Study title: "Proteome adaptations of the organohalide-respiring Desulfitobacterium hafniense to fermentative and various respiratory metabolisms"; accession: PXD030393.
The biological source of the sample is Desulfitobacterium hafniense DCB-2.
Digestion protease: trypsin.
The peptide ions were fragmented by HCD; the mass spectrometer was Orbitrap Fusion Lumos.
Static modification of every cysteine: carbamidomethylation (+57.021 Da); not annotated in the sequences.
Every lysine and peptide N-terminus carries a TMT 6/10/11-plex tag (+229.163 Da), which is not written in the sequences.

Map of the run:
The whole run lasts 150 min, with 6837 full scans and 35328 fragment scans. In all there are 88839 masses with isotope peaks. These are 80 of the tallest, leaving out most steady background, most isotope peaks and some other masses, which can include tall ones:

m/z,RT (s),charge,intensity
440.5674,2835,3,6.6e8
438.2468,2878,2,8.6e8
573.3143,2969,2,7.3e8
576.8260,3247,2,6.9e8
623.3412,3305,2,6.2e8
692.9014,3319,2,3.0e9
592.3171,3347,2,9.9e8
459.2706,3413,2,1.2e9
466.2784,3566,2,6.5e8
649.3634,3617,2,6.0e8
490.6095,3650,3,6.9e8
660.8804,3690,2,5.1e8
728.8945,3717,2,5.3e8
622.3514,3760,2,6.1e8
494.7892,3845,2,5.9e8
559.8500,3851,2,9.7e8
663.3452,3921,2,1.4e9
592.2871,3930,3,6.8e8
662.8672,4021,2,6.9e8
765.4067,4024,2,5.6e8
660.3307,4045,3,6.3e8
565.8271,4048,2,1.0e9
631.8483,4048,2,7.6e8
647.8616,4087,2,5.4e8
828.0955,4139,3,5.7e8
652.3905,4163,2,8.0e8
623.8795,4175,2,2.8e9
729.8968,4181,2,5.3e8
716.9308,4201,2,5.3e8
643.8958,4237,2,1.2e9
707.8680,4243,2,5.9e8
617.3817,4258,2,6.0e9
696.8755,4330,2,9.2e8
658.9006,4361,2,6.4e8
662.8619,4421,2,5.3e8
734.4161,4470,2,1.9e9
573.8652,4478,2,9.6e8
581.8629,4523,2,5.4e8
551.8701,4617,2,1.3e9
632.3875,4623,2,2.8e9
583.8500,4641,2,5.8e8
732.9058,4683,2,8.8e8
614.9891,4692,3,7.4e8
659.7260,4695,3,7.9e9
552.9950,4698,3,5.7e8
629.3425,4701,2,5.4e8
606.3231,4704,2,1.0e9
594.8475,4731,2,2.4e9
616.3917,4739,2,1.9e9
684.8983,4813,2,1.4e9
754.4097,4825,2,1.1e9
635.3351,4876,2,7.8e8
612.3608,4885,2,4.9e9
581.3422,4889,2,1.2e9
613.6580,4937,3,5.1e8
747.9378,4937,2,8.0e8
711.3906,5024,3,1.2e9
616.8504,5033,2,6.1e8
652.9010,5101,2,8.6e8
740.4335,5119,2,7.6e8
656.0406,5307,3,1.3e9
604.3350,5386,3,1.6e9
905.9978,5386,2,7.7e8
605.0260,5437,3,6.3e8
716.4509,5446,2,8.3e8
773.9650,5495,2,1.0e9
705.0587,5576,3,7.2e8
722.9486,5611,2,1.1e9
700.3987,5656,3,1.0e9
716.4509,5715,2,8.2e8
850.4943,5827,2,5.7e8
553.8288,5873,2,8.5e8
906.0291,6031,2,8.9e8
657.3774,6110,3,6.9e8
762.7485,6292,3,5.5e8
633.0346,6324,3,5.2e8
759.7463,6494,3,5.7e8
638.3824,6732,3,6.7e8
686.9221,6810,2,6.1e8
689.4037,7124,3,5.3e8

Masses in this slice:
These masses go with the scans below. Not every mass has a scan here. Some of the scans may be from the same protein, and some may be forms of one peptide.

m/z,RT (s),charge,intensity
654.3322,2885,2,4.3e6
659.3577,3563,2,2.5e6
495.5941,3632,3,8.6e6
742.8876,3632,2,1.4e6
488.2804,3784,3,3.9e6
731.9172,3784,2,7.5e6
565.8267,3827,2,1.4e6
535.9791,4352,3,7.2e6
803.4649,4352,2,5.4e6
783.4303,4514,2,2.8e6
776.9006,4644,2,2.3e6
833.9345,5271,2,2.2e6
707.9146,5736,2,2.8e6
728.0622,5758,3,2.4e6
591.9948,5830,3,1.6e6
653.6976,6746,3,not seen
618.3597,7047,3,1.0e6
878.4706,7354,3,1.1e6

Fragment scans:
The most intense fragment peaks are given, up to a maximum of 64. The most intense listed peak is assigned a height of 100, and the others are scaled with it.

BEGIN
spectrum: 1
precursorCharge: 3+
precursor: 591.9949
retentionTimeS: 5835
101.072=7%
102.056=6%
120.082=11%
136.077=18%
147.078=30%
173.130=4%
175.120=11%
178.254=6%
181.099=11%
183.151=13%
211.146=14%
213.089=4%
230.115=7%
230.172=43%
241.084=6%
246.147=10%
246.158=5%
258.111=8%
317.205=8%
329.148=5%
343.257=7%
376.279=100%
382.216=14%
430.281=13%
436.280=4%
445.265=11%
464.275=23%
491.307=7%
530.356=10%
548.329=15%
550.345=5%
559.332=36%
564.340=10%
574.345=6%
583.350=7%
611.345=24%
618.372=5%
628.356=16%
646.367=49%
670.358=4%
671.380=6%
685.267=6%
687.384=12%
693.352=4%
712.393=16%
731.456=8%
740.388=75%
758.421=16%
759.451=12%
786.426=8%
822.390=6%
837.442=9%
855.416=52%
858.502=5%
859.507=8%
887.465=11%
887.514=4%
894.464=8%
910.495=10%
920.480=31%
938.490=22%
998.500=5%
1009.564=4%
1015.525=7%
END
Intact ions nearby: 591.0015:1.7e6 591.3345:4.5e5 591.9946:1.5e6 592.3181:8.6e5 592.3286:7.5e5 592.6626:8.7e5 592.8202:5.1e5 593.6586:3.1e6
Fragment ions: 101.07 = immonium Q, 102.06 = immonium E, 175.12 = y1, 230.17 = cleaved tag, 246.16 = y2, 329.15 = int(QEA), 343.26 = b1, 430.28 = y4, 559.33 = b3, 618.37 = a4, 628.36 = b4-18, 646.37 = b4, 670.36 = y6-17, 687.38 = y6, 731.46 = a5, 758.42 = y7, 759.45 = b5, 887.47 = y8, 887.51 = b6, 998.50 = y9-17, 1015.53 = y9
Ranking: {"LTDSIQEAQEALAR": "firm, 99%"}
Source protein: Chromosome partition protein Smc (smc, Q24U48)

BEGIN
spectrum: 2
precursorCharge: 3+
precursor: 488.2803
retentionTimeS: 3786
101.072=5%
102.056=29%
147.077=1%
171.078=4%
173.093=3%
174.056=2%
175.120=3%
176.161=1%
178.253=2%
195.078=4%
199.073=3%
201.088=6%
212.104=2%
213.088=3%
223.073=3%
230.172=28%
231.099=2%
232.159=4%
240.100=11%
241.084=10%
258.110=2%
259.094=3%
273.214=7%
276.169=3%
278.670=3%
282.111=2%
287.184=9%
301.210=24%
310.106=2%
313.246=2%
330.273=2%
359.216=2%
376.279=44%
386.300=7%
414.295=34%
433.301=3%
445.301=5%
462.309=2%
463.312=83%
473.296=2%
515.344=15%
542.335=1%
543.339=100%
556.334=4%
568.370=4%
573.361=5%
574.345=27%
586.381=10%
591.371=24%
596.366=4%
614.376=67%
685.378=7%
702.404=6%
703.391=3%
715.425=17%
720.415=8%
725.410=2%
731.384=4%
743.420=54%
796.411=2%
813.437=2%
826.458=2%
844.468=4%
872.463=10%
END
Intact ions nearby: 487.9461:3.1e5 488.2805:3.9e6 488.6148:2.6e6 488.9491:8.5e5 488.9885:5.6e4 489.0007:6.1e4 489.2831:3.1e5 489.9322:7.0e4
Fragment ions: 101.07 = immonium Q, 102.06 = immonium E, 173.09 = int(EA-28), 201.09 = int(EA), 230.17 = cleaved tag, 231.10 = int(EE-28), 232.16 = y2^2, 240.10 = int(EQ-18), 241.08 = int(EE-18), 258.11 = int(EQ), 259.09 = int(EE), 273.21 = a1, 287.18 = y3-18^2, 301.21 = b1, 376.28 = y1, 386.30 = a2, 414.30 = b2, 445.30 = y2-18, 463.31 = y2, 515.34 = a3, 543.34 = b3, 573.36 = y3-18, 574.35 = y3-17, 586.38 = a4, 591.37 = y3, 596.37 = b4-18, 614.38 = b4, 702.40 = y4-18, 703.39 = y4-17, 715.43 = a5, 720.42 = y4, 725.41 = b5-18, 743.42 = b5, 844.47 = a6, 872.46 = b6
Ranking: {"ALEAEEQSK": "firm, 99%"}
Source protein: a variant or close relative of Chromosome partition protein Smc (smc, Q24U48)

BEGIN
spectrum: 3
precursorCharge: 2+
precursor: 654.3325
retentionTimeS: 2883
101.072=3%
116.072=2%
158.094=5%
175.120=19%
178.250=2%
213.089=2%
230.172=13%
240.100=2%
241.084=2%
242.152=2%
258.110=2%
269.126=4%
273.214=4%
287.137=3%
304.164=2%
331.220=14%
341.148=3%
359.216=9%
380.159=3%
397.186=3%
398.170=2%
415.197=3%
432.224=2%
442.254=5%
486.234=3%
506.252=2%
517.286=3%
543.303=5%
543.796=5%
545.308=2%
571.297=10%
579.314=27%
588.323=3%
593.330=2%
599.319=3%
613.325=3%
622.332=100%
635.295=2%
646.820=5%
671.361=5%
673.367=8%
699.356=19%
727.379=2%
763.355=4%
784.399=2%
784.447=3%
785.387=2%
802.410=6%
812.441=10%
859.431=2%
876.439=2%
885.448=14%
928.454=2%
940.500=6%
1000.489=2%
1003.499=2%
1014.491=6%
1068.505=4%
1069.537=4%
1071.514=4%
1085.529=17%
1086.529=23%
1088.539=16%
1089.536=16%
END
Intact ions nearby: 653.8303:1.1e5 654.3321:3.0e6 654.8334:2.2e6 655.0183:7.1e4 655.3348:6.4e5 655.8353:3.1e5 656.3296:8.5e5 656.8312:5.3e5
Fragment ions: 101.07 = immonium Q, 158.09 = y1-17, 175.12 = y1, 230.17 = cleaved tag, 287.14 = y2-17, 304.16 = y2, 331.22 = a1, 359.22 = b1, 415.20 = y3-17, 432.22 = y3, 442.25 = b2-64, 506.25 = b2, 545.31 = y4, 571.30 = b3-64, 622.33 = precursor-64^2, 635.30 = b3, 673.37 = y5, 699.36 = b4-64, 763.36 = b4, 784.40 = y6-18, 785.39 = y6-17, 802.41 = y6, 812.44 = b5-64, 876.44 = b5, 885.45 = y7-64, 940.50 = b6-64, 1069.54 = b7-64
Ranking: {"EM[+15.9949]EQLQER": "firm, 99%"}
Source protein: Chromosome partition protein Smc (smc, Q24U48)

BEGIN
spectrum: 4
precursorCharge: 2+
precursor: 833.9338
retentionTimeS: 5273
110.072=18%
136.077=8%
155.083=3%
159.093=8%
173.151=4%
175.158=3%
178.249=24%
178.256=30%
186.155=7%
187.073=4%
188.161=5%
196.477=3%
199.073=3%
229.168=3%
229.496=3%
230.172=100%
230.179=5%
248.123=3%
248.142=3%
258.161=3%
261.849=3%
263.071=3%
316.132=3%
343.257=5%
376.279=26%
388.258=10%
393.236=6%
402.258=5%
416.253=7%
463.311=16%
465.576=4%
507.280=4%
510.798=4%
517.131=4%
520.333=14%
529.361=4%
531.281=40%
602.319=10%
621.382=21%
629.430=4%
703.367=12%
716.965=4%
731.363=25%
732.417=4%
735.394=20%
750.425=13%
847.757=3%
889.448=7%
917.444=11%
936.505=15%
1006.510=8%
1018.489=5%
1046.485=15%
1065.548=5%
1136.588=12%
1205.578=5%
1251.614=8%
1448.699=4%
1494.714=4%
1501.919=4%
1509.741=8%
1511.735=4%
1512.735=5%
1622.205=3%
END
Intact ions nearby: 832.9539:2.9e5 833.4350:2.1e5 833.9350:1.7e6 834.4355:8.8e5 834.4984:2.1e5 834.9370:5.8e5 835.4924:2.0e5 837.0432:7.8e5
Fragment ions: 159.09 = immonium W, 187.07 = int(DA), 230.17 = cleaved tag, 316.13 = int(EW), 376.28 = y1, 388.26 = a1, 416.25 = b1, 463.31 = y2, 520.33 = y3, 531.28 = b2, 602.32 = b3, 621.38 = y4, 703.37 = a4, 731.36 = b4, 732.42 = y5-18, 750.43 = y5, 889.45 = a5, 917.44 = b5, 936.51 = y6, 1018.49 = a6, 1046.49 = b6, 1065.55 = y7, 1136.59 = y8, 1251.61 = y9
Ranking: {"WDAEWETGSK": "firm, 99%"}
Source protein: a variant or close relative of Chromosome partition protein Smc (smc, Q24U48)

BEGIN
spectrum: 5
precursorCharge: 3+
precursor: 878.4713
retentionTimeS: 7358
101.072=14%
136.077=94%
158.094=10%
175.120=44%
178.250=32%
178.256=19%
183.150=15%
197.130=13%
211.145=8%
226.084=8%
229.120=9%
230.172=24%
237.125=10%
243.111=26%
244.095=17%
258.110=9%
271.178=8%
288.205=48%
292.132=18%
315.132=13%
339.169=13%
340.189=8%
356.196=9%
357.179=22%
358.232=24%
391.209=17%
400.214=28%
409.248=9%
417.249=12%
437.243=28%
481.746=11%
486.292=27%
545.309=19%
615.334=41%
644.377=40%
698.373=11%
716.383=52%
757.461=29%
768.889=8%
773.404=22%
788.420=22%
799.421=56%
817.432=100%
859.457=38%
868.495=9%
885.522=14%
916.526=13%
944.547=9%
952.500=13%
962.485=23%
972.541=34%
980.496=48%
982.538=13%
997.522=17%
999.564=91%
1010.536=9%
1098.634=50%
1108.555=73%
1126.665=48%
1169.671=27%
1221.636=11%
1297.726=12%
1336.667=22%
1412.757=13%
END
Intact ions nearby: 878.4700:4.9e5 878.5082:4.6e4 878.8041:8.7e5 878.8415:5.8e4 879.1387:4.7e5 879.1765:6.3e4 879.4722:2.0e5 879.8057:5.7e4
Fragment ions: 101.07 = immonium Q, 136.08 = immonium Y, 158.09 = y1-17, 175.12 = y1, 229.12 = int(LD), 230.17 = cleaved tag, 243.11 = int(NQ), 244.10 = int(DQ), 258.11 = int(QE), 271.18 = y2-17, 288.21 = y2, 292.13 = int(YQ), 315.13 = int(DQA), 356.20 = int(NQI), 357.18 = int(QLD), 358.23 = b1, 417.25 = y3, 486.29 = b2, 545.31 = y4, 615.33 = b3, 644.38 = y5, 698.37 = b4-18, 716.38 = b4, 757.46 = y6, 799.42 = b5-18, 817.43 = b5, 868.50 = y7-17, 885.52 = y7, 952.50 = a6, 962.49 = b6-18, 980.50 = b6, 982.54 = y8-17, 999.56 = y8, 1098.63 = y9, 1108.56 = b7, 1169.67 = y10, 1221.64 = b8, 1297.73 = y11, 1336.67 = b9, 1412.76 = y12
Ranking: {"QQETTYQLDQAVNQIVQELR": "firm, 99%"}
Source protein: Chromosome partition protein Smc (smc, Q24U48)

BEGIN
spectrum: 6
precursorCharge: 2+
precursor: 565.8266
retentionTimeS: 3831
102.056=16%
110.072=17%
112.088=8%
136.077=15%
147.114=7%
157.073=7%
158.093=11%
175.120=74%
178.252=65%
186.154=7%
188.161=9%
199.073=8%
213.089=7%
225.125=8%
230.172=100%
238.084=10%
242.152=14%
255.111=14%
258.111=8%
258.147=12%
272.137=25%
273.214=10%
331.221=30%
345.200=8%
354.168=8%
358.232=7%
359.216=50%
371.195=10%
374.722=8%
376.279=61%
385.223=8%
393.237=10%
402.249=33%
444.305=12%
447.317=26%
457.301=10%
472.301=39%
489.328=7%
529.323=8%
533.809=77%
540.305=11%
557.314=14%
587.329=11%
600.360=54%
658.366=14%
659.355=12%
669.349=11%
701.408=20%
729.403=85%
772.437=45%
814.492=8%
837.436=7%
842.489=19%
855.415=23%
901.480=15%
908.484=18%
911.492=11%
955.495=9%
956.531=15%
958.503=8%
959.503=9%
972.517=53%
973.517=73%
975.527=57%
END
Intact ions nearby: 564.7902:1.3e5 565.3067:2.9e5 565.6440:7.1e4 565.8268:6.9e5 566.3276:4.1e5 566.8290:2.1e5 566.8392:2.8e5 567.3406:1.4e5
Fragment ions: 102.06 = immonium E, 112.09 = immonium R-17, 158.09 = y1-17, 175.12 = y1, 230.17 = cleaved tag, 272.14 = y2-17, 331.22 = a1, 359.22 = b1, 371.20 = int(LQE), 385.22 = y3-17, 402.25 = y3, 444.31 = a2, 472.30 = b2, 557.31 = precursor-17^2, 600.36 = b3, 659.36 = y5, 701.41 = a4, 729.40 = b4, 772.44 = y6, 814.49 = a5, 842.49 = b5, 956.53 = b6
Ranking: {"ELQELNR": "firm, 98%"}
Source protein: Chromosome partition protein Smc (smc, Q24U48)

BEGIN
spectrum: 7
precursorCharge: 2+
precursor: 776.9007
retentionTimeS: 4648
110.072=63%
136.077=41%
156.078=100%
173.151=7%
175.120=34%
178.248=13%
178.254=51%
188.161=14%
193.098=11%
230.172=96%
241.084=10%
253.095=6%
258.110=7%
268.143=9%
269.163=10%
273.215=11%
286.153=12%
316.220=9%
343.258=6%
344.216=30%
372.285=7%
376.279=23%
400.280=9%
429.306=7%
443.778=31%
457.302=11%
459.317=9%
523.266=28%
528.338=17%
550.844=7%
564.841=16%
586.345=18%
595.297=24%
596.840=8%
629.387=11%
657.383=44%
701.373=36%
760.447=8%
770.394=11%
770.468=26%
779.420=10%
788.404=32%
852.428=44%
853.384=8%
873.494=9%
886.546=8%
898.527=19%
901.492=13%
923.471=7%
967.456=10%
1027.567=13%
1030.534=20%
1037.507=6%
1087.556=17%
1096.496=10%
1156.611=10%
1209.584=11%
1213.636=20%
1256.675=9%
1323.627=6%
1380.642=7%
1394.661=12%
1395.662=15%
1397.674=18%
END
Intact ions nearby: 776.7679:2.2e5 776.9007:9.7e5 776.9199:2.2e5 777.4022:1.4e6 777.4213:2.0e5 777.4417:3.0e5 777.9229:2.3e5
Fragment ions: 136.08 = immonium Y, 175.12 = y1, 230.17 = cleaved tag, 286.15 = y2-17, 316.22 = a1, 344.22 = b1, 429.31 = a2, 457.30 = b2, 523.27 = y4, 586.35 = b3, 701.37 = b4, 770.39 = b5-18, 788.40 = b5, 852.43 = y7, 873.49 = a6, 901.49 = b6, 967.46 = y8, 1030.53 = b7, 1087.56 = b8, 1096.50 = y9, 1209.58 = y10
Ranking: {"NLEDSLEGYQR": "firm, 99%"}
Source protein: Chromosome partition protein Smc (smc, Q24U48)

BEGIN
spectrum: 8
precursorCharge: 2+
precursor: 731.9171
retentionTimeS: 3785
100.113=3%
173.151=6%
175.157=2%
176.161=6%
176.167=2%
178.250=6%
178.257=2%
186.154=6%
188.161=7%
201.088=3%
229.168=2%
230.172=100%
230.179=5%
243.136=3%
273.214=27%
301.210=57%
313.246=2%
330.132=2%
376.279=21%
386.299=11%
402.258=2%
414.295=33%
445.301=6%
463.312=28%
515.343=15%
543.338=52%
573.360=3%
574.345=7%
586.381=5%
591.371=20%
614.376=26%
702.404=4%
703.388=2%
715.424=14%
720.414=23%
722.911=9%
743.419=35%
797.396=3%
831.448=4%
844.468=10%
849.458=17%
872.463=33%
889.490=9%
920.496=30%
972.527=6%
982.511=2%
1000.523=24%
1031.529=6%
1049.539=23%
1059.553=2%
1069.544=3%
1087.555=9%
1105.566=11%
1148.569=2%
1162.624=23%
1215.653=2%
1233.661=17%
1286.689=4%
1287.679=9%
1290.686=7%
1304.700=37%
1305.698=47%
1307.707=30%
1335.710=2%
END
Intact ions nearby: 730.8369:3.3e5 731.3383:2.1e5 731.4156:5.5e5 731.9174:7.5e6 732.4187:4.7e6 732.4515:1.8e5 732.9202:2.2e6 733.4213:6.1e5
The same neutral mass as scan 2, at another charge and at about the same time. Recurring here: scan 2's b3, b4, b5, b6, y1, y2, y3 and y4.
Fragment ions: 201.09 = int(EA), 230.17 = cleaved tag, 243.14 = int(LE), 273.21 = a1, 301.21 = b1, 330.13 = int(EAE), 376.28 = y1, 386.30 = a2, 414.30 = b2, 445.30 = y2-18, 463.31 = y2, 515.34 = a3, 543.34 = b3, 573.36 = y3-18, 574.35 = y3-17, 586.38 = a4, 591.37 = y3, 614.38 = b4, 702.40 = y4-18, 703.39 = y4-17, 715.42 = a5, 720.41 = y4, 722.91 = precursor-18^2, 743.42 = b5, 831.45 = y5-18, 844.47 = a6, 849.46 = y5, 872.46 = b6, 920.50 = y6, 972.53 = a7, 982.51 = b7-18, 1000.52 = b7, 1031.53 = y7-18, 1049.54 = y7, 1059.55 = a8, 1069.54 = b8-18, 1087.56 = b8, 1162.62 = y8
Ranking: {"ALEAEEQSK": "firm, 99%"}
Source protein: a variant or close relative of Chromosome partition protein Smc (smc, Q24U48)

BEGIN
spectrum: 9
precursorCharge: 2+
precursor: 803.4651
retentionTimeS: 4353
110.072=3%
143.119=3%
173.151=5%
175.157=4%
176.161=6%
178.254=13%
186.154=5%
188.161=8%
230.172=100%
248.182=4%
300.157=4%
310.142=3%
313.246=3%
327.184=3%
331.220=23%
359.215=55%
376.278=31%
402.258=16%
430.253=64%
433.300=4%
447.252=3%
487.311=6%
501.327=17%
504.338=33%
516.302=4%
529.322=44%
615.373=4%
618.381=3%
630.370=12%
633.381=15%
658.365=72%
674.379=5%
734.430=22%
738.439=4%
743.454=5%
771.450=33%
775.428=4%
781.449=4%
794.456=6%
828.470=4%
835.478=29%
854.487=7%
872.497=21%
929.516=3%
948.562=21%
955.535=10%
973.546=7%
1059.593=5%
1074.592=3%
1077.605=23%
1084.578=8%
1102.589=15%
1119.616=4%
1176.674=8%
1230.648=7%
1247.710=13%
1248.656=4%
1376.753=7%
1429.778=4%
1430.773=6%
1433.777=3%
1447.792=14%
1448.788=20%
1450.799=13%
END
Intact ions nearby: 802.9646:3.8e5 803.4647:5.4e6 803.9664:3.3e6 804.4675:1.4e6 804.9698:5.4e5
Fragment ions: 230.17 = cleaved tag, 300.16 = int(AVE), 331.22 = a1, 359.22 = b1, 376.28 = y1, 402.26 = a2, 430.25 = b2, 487.31 = y2-17, 501.33 = a3, 504.34 = y2, 529.32 = b3, 615.37 = y3-18, 630.37 = a4, 633.38 = y3, 658.37 = b4, 734.43 = y4, 743.45 = a5, 771.45 = b5, 794.46 = precursor-18^2, 835.48 = y5, 854.49 = b6-18, 872.50 = b6, 948.56 = y6, 955.54 = b7-18, 973.55 = b7, 1059.59 = y7-18, 1074.59 = a8, 1077.61 = y7, 1084.58 = b8-18, 1102.59 = b8, 1176.67 = y8, 1230.65 = b9, 1247.71 = y9
Ranking: {"EAVELTTEQK": "firm, 99%"}
Source protein: Chromosome partition protein Smc (smc, Q24U48)

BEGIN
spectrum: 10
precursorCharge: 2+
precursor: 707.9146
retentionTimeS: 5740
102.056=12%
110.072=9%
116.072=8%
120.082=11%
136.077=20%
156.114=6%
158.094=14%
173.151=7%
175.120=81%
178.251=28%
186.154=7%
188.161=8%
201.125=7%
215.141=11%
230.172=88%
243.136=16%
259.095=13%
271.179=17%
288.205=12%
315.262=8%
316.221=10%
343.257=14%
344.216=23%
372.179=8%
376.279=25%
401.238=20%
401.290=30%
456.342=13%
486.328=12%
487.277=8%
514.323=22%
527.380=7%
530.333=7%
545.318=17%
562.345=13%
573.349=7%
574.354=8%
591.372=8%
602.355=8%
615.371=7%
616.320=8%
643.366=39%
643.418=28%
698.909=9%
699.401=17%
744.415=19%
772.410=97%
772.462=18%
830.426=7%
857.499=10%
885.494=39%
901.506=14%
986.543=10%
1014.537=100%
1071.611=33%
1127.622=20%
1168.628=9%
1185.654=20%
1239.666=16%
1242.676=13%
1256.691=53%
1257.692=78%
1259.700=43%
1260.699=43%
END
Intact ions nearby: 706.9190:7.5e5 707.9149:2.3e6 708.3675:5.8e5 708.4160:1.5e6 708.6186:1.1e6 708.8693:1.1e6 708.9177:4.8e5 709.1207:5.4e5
Fragment ions: 102.06 = immonium E, 158.09 = y1-17, 175.12 = y1, 215.14 = int(LE-28), 230.17 = cleaved tag, 243.14 = int(LE), 259.10 = int(EE), 271.18 = y2-17, 288.21 = y2, 316.22 = a1, 344.22 = b1, 372.18 = int(LEE), 401.24 = b2, 401.29 = y3, 486.33 = a3, 514.32 = b3, 530.33 = y4, 615.37 = a4, 643.37 = b4, 643.42 = y5, 698.91 = precursor-18^2, 699.40 = precursor-17^2, 744.42 = a5, 772.41 = b5, 772.46 = y6, 857.50 = a6, 885.49 = b6, 901.51 = y7, 986.54 = a7, 1014.54 = b7, 1071.61 = y9, 1127.62 = b8
Ranking: {"NGLEEIEILR": "firm, 99%"}
Source protein: Chromosome partition protein Smc (smc, Q24U48)

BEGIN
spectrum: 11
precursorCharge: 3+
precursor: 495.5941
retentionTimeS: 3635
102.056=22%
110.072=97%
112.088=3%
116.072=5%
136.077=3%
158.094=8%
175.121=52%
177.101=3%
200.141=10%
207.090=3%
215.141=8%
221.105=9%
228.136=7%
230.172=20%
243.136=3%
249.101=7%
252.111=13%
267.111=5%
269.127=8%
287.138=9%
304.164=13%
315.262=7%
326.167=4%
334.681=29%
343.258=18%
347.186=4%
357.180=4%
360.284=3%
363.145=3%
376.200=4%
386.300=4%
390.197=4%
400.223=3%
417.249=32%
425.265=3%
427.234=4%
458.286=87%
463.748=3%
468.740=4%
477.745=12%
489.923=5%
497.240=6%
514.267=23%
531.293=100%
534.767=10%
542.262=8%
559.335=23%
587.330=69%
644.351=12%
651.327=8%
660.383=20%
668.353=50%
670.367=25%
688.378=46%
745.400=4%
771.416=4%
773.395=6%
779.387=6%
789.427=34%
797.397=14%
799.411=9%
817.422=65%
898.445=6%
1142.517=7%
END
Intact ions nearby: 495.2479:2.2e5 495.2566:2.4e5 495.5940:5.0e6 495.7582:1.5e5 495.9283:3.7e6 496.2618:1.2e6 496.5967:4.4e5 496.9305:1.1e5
Fragment ions: 102.06 = immonium E, 110.07 = immonium H, 112.09 = immonium R-17, 158.09 = y1-17, 175.12 = y1, 200.14 = int(NL-28), 215.14 = int(LE-28), 228.14 = int(NL), 230.17 = cleaved tag, 243.14 = int(LE), 249.10 = int(EH-18), 252.11 = int(HN), 267.11 = int(EH), 287.14 = y2-17, 304.16 = y2, 315.26 = a1, 326.17 = y5-17^2, 334.68 = y5^2, 343.26 = b1, 357.18 = int(NLE), 390.20 = y6-18^2, 400.22 = y3-17, 417.25 = y3, 458.29 = b2, 468.74 = b6-18^2, 477.75 = b6^2, 489.92 = precursor-17^3, 514.27 = y4-17, 531.29 = y4, 534.77 = b7^2, 559.34 = a3, 587.33 = b3, 651.33 = y5-17, 660.38 = a4, 668.35 = y5, 670.37 = b4-18, 688.38 = b4, 779.39 = y6-18, 789.43 = a5, 797.40 = y6, 799.41 = b5-18, 817.42 = b5, 898.45 = y7, 1142.52 = y9
Ranking: {"LDETEHNLER": "firm, 99%"}
Source protein: Chromosome partition protein Smc (smc, Q24U48)

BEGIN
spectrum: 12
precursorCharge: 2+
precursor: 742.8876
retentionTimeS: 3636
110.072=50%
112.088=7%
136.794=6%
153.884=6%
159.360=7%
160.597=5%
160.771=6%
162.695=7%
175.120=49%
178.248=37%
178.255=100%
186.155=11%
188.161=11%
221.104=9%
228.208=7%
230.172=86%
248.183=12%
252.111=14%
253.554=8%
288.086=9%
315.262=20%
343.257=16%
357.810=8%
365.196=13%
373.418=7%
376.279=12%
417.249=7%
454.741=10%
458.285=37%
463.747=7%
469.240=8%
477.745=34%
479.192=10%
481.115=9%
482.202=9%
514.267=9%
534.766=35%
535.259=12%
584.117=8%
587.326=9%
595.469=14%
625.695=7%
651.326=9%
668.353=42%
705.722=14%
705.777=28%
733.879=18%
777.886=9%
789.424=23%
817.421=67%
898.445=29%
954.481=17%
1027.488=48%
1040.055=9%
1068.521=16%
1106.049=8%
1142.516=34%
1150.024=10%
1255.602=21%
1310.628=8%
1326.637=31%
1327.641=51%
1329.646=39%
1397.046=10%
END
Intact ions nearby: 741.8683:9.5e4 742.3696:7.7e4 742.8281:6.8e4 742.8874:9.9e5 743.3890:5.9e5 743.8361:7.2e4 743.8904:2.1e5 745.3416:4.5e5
Same neutral mass as scan 11, in a different charge state and at about the same time. Recurring here: scan 11's b5, b6^2, b7^2, y1, y3, y5, y7 and y9.
Fragment ions: 110.07 = immonium H, 112.09 = immonium R-17, 175.12 = y1, 230.17 = cleaved tag, 252.11 = int(HN), 315.26 = a1, 343.26 = b1, 365.20 = int(HNL), 417.25 = y3, 458.29 = b2, 477.75 = b6^2, 482.20 = int(TEHN), 514.27 = y4-17, 534.77 = b7^2, 587.33 = b3, 651.33 = y5-17, 668.35 = y5, 733.88 = precursor-18^2, 789.42 = a5, 817.42 = b5, 898.45 = y7, 954.48 = b6, 1027.49 = y8, 1068.52 = b7, 1142.52 = y9
Ranking: {"LDETEHNLER": "firm, 99%"}
Source protein: Chromosome partition protein Smc (smc, Q24U48)

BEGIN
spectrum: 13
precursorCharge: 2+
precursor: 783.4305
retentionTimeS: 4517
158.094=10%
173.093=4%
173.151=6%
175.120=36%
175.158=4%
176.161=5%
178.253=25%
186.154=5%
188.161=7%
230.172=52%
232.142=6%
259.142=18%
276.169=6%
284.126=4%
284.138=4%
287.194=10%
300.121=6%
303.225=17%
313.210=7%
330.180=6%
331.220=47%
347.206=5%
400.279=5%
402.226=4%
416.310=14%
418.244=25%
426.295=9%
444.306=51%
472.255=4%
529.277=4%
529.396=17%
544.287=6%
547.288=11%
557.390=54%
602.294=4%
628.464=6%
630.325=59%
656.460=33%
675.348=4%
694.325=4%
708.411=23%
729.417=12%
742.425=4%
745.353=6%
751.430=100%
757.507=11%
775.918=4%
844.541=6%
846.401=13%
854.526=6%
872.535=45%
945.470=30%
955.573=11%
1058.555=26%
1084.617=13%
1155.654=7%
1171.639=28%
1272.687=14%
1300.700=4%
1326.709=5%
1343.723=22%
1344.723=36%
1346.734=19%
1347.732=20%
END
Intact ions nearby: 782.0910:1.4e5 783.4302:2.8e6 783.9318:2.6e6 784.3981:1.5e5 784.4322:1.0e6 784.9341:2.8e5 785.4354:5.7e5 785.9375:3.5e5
Fragment ions: 158.09 = y1-17, 173.09 = int(AT), 175.12 = y1, 230.17 = cleaved tag, 259.14 = y2-17, 276.17 = y2, 303.23 = a1, 330.18 = y3-17, 331.22 = b1, 347.21 = y3, 416.31 = a2, 418.24 = y4, 426.30 = b2-18, 444.31 = b2, 529.28 = y5-18, 529.40 = a3, 547.29 = y5, 557.39 = b3, 628.46 = a4, 630.33 = y6-64, 656.46 = b4, 694.33 = y6, 745.35 = y7-64, 751.43 = precursor-64^2, 757.51 = b5, 844.54 = a6, 846.40 = y8-64, 854.53 = b6-18, 872.54 = b6, 945.47 = y9-64, 955.57 = b7-64, 1058.56 = y10-64, 1084.62 = b8-64, 1155.65 = b9-64, 1171.64 = y11-64, 1272.69 = b10-18
Ranking: {"TLIVTDM[+15.9949]EAATR": "firm, 99%"}
Source protein: Chromosome partition protein Smc (smc, Q24U48)

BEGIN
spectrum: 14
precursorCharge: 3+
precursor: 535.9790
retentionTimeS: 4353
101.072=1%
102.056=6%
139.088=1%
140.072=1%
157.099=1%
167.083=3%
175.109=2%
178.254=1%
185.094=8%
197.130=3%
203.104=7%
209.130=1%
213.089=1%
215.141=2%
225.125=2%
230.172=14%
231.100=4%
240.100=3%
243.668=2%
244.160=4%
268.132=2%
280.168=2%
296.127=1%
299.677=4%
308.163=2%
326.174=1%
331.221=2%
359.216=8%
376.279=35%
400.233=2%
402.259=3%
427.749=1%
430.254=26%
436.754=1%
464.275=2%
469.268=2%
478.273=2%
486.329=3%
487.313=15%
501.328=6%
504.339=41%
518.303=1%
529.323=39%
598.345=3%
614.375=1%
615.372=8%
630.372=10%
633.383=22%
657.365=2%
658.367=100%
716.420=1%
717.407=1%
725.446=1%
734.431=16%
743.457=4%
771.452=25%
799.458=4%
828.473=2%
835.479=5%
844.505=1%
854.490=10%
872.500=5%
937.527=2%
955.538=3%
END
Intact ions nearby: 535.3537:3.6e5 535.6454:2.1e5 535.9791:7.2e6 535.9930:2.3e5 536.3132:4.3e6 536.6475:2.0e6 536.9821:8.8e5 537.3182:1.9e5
Same neutral mass as scan 9, at another charge and at about the same time. The peaks in common include that scan's b4, b5, b6, y1, y2, y3, y4 and y5.
Fragment ions: 101.07 = immonium Q, 102.06 = immonium E, 175.11 = int(TT-28), 185.09 = int(TT-18), 197.13 = int(LT-18), 203.10 = int(TT), 213.09 = int(TE-18), 215.14 = int(LT), 230.17 = cleaved tag, 231.10 = int(TE), 244.16 = y2-17^2, 331.22 = a1, 359.22 = b1, 376.28 = y1, 402.26 = a2, 430.25 = b2, 486.33 = y2-18, 487.31 = y2-17, 501.33 = a3, 504.34 = y2, 529.32 = b3, 615.37 = y3-18, 630.37 = a4, 633.38 = y3, 658.37 = b4, 716.42 = y4-18, 717.41 = y4-17, 734.43 = y4, 743.46 = a5, 771.45 = b5, 835.48 = y5, 844.51 = a6, 854.49 = b6-18, 872.50 = b6, 955.54 = b7-18
Ranking: {"EAVELTTEQK": "firm, 99%"}
Source protein: Chromosome partition protein Smc (smc, Q24U48)

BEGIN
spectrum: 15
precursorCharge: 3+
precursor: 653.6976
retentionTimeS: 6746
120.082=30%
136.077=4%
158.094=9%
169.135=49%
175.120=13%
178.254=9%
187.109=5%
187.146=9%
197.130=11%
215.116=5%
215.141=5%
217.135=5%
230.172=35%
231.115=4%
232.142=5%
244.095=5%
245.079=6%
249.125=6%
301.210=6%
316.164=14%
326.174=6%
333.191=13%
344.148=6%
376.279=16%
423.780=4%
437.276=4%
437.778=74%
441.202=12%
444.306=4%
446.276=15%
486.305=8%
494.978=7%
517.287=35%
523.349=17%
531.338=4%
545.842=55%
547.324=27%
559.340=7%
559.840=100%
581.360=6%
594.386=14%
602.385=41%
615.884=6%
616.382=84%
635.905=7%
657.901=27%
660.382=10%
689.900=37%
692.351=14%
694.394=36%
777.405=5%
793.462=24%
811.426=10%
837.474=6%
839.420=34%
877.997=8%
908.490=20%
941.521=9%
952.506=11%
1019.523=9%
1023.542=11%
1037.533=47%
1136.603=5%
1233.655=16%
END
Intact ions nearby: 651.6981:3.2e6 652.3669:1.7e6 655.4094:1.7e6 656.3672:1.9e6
Fragment ions: 120.08 = immonium F, 230.17 = cleaved tag, 376.28 = y1, 523.35 = y2, 594.39 = y3, 692.35 = b4, 811.43 = a5, 837.47 = y5, 839.42 = b5, 952.51 = b6, 1023.54 = b7
Ranking: {"FEEGFIAVNEAFK": "good, 90%"}
Source protein: Chromosome partition protein Smc (smc, Q24U48)

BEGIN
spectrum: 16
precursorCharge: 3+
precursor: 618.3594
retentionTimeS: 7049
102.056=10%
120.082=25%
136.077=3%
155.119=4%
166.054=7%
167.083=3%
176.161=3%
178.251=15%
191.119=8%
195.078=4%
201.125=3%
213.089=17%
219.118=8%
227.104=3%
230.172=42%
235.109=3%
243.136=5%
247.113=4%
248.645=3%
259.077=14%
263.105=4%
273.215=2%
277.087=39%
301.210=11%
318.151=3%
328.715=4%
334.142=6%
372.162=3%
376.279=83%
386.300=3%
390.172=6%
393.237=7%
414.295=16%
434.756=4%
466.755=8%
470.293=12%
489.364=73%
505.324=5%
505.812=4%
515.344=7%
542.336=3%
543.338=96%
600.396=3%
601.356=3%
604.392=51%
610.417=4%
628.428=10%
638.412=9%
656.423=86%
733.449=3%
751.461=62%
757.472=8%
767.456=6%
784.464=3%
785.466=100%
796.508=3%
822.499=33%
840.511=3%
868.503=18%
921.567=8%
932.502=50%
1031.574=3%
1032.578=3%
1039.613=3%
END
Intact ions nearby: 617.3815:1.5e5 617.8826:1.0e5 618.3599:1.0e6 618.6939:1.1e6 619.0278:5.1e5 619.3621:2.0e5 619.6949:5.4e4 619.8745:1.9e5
Fragment ions: 102.06 = immonium E, 120.08 = immonium F, 219.12 = int(M[+15.9949]V-28), 230.17 = cleaved tag, 235.11 = int(FD-28), 243.14 = int(LE), 247.11 = int(M[+15.9949]V), 259.08 = int(EM[+15.9949]-18), 263.11 = int(FD), 273.22 = a1, 277.09 = int(EM[+15.9949]), 301.21 = b1, 318.15 = int(M[+15.9949]VA), 334.14 = int(AFD), 372.16 = int(IEM[+15.9949]-18), 376.28 = y1, 386.30 = a2, 390.17 = int(IEM[+15.9949]), 414.30 = b2, 489.36 = y2, 515.34 = a3, 543.34 = b3, 604.39 = y3, 628.43 = a4, 638.41 = b4-18, 656.42 = b4, 733.45 = y4-18, 751.46 = y4, 757.47 = a5, 767.46 = b5-18, 785.47 = b5, 822.50 = y5, 868.50 = b6-64, 921.57 = y6, 932.50 = b6, 1031.57 = b7, 1032.58 = b7 M+1
Ranking: {"ALEIEM[+15.9949]VAFDLK": "firm, 99%"}
Source protein: a variant or close relative of Chromosome partition protein Smc (smc, Q24U48)

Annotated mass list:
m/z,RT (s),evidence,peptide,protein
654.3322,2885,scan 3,EM[+15.9949]EQLQER,smc
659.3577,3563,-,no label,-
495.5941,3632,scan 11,LDETEHNLER,smc
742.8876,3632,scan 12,LDETEHNLER,smc
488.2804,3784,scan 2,ALEAEEQSK,a variant or close relative of smc
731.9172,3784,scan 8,ALEAEEQSK,a variant or close relative of smc
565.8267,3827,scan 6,ELQELNR,smc
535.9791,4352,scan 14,EAVELTTEQK,smc
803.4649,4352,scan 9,EAVELTTEQK,smc
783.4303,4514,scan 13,TLIVTDM[+15.9949]EAATR,smc
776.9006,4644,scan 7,NLEDSLEGYQR,smc
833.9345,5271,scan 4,WDAEWETGSK,a variant or close relative of smc
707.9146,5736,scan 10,NGLEEIEILR,smc
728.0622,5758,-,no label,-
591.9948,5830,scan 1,LTDSIQEAQEALAR,smc
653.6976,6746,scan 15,FEEGFIAVNEAFK,smc
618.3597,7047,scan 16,ALEIEM[+15.9949]VAFDLK,a variant or close relative of smc
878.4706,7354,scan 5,QQETTYQLDQAVNQIVQELR,smc

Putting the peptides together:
- Scans 1, 2, 3, 4, 5, 6, 7, 8, 9, 10, 11, 12, 13, 14, 15 and 16: 13 peptides of Chromosome partition protein Smc (smc, Q24U48) or of its close relatives.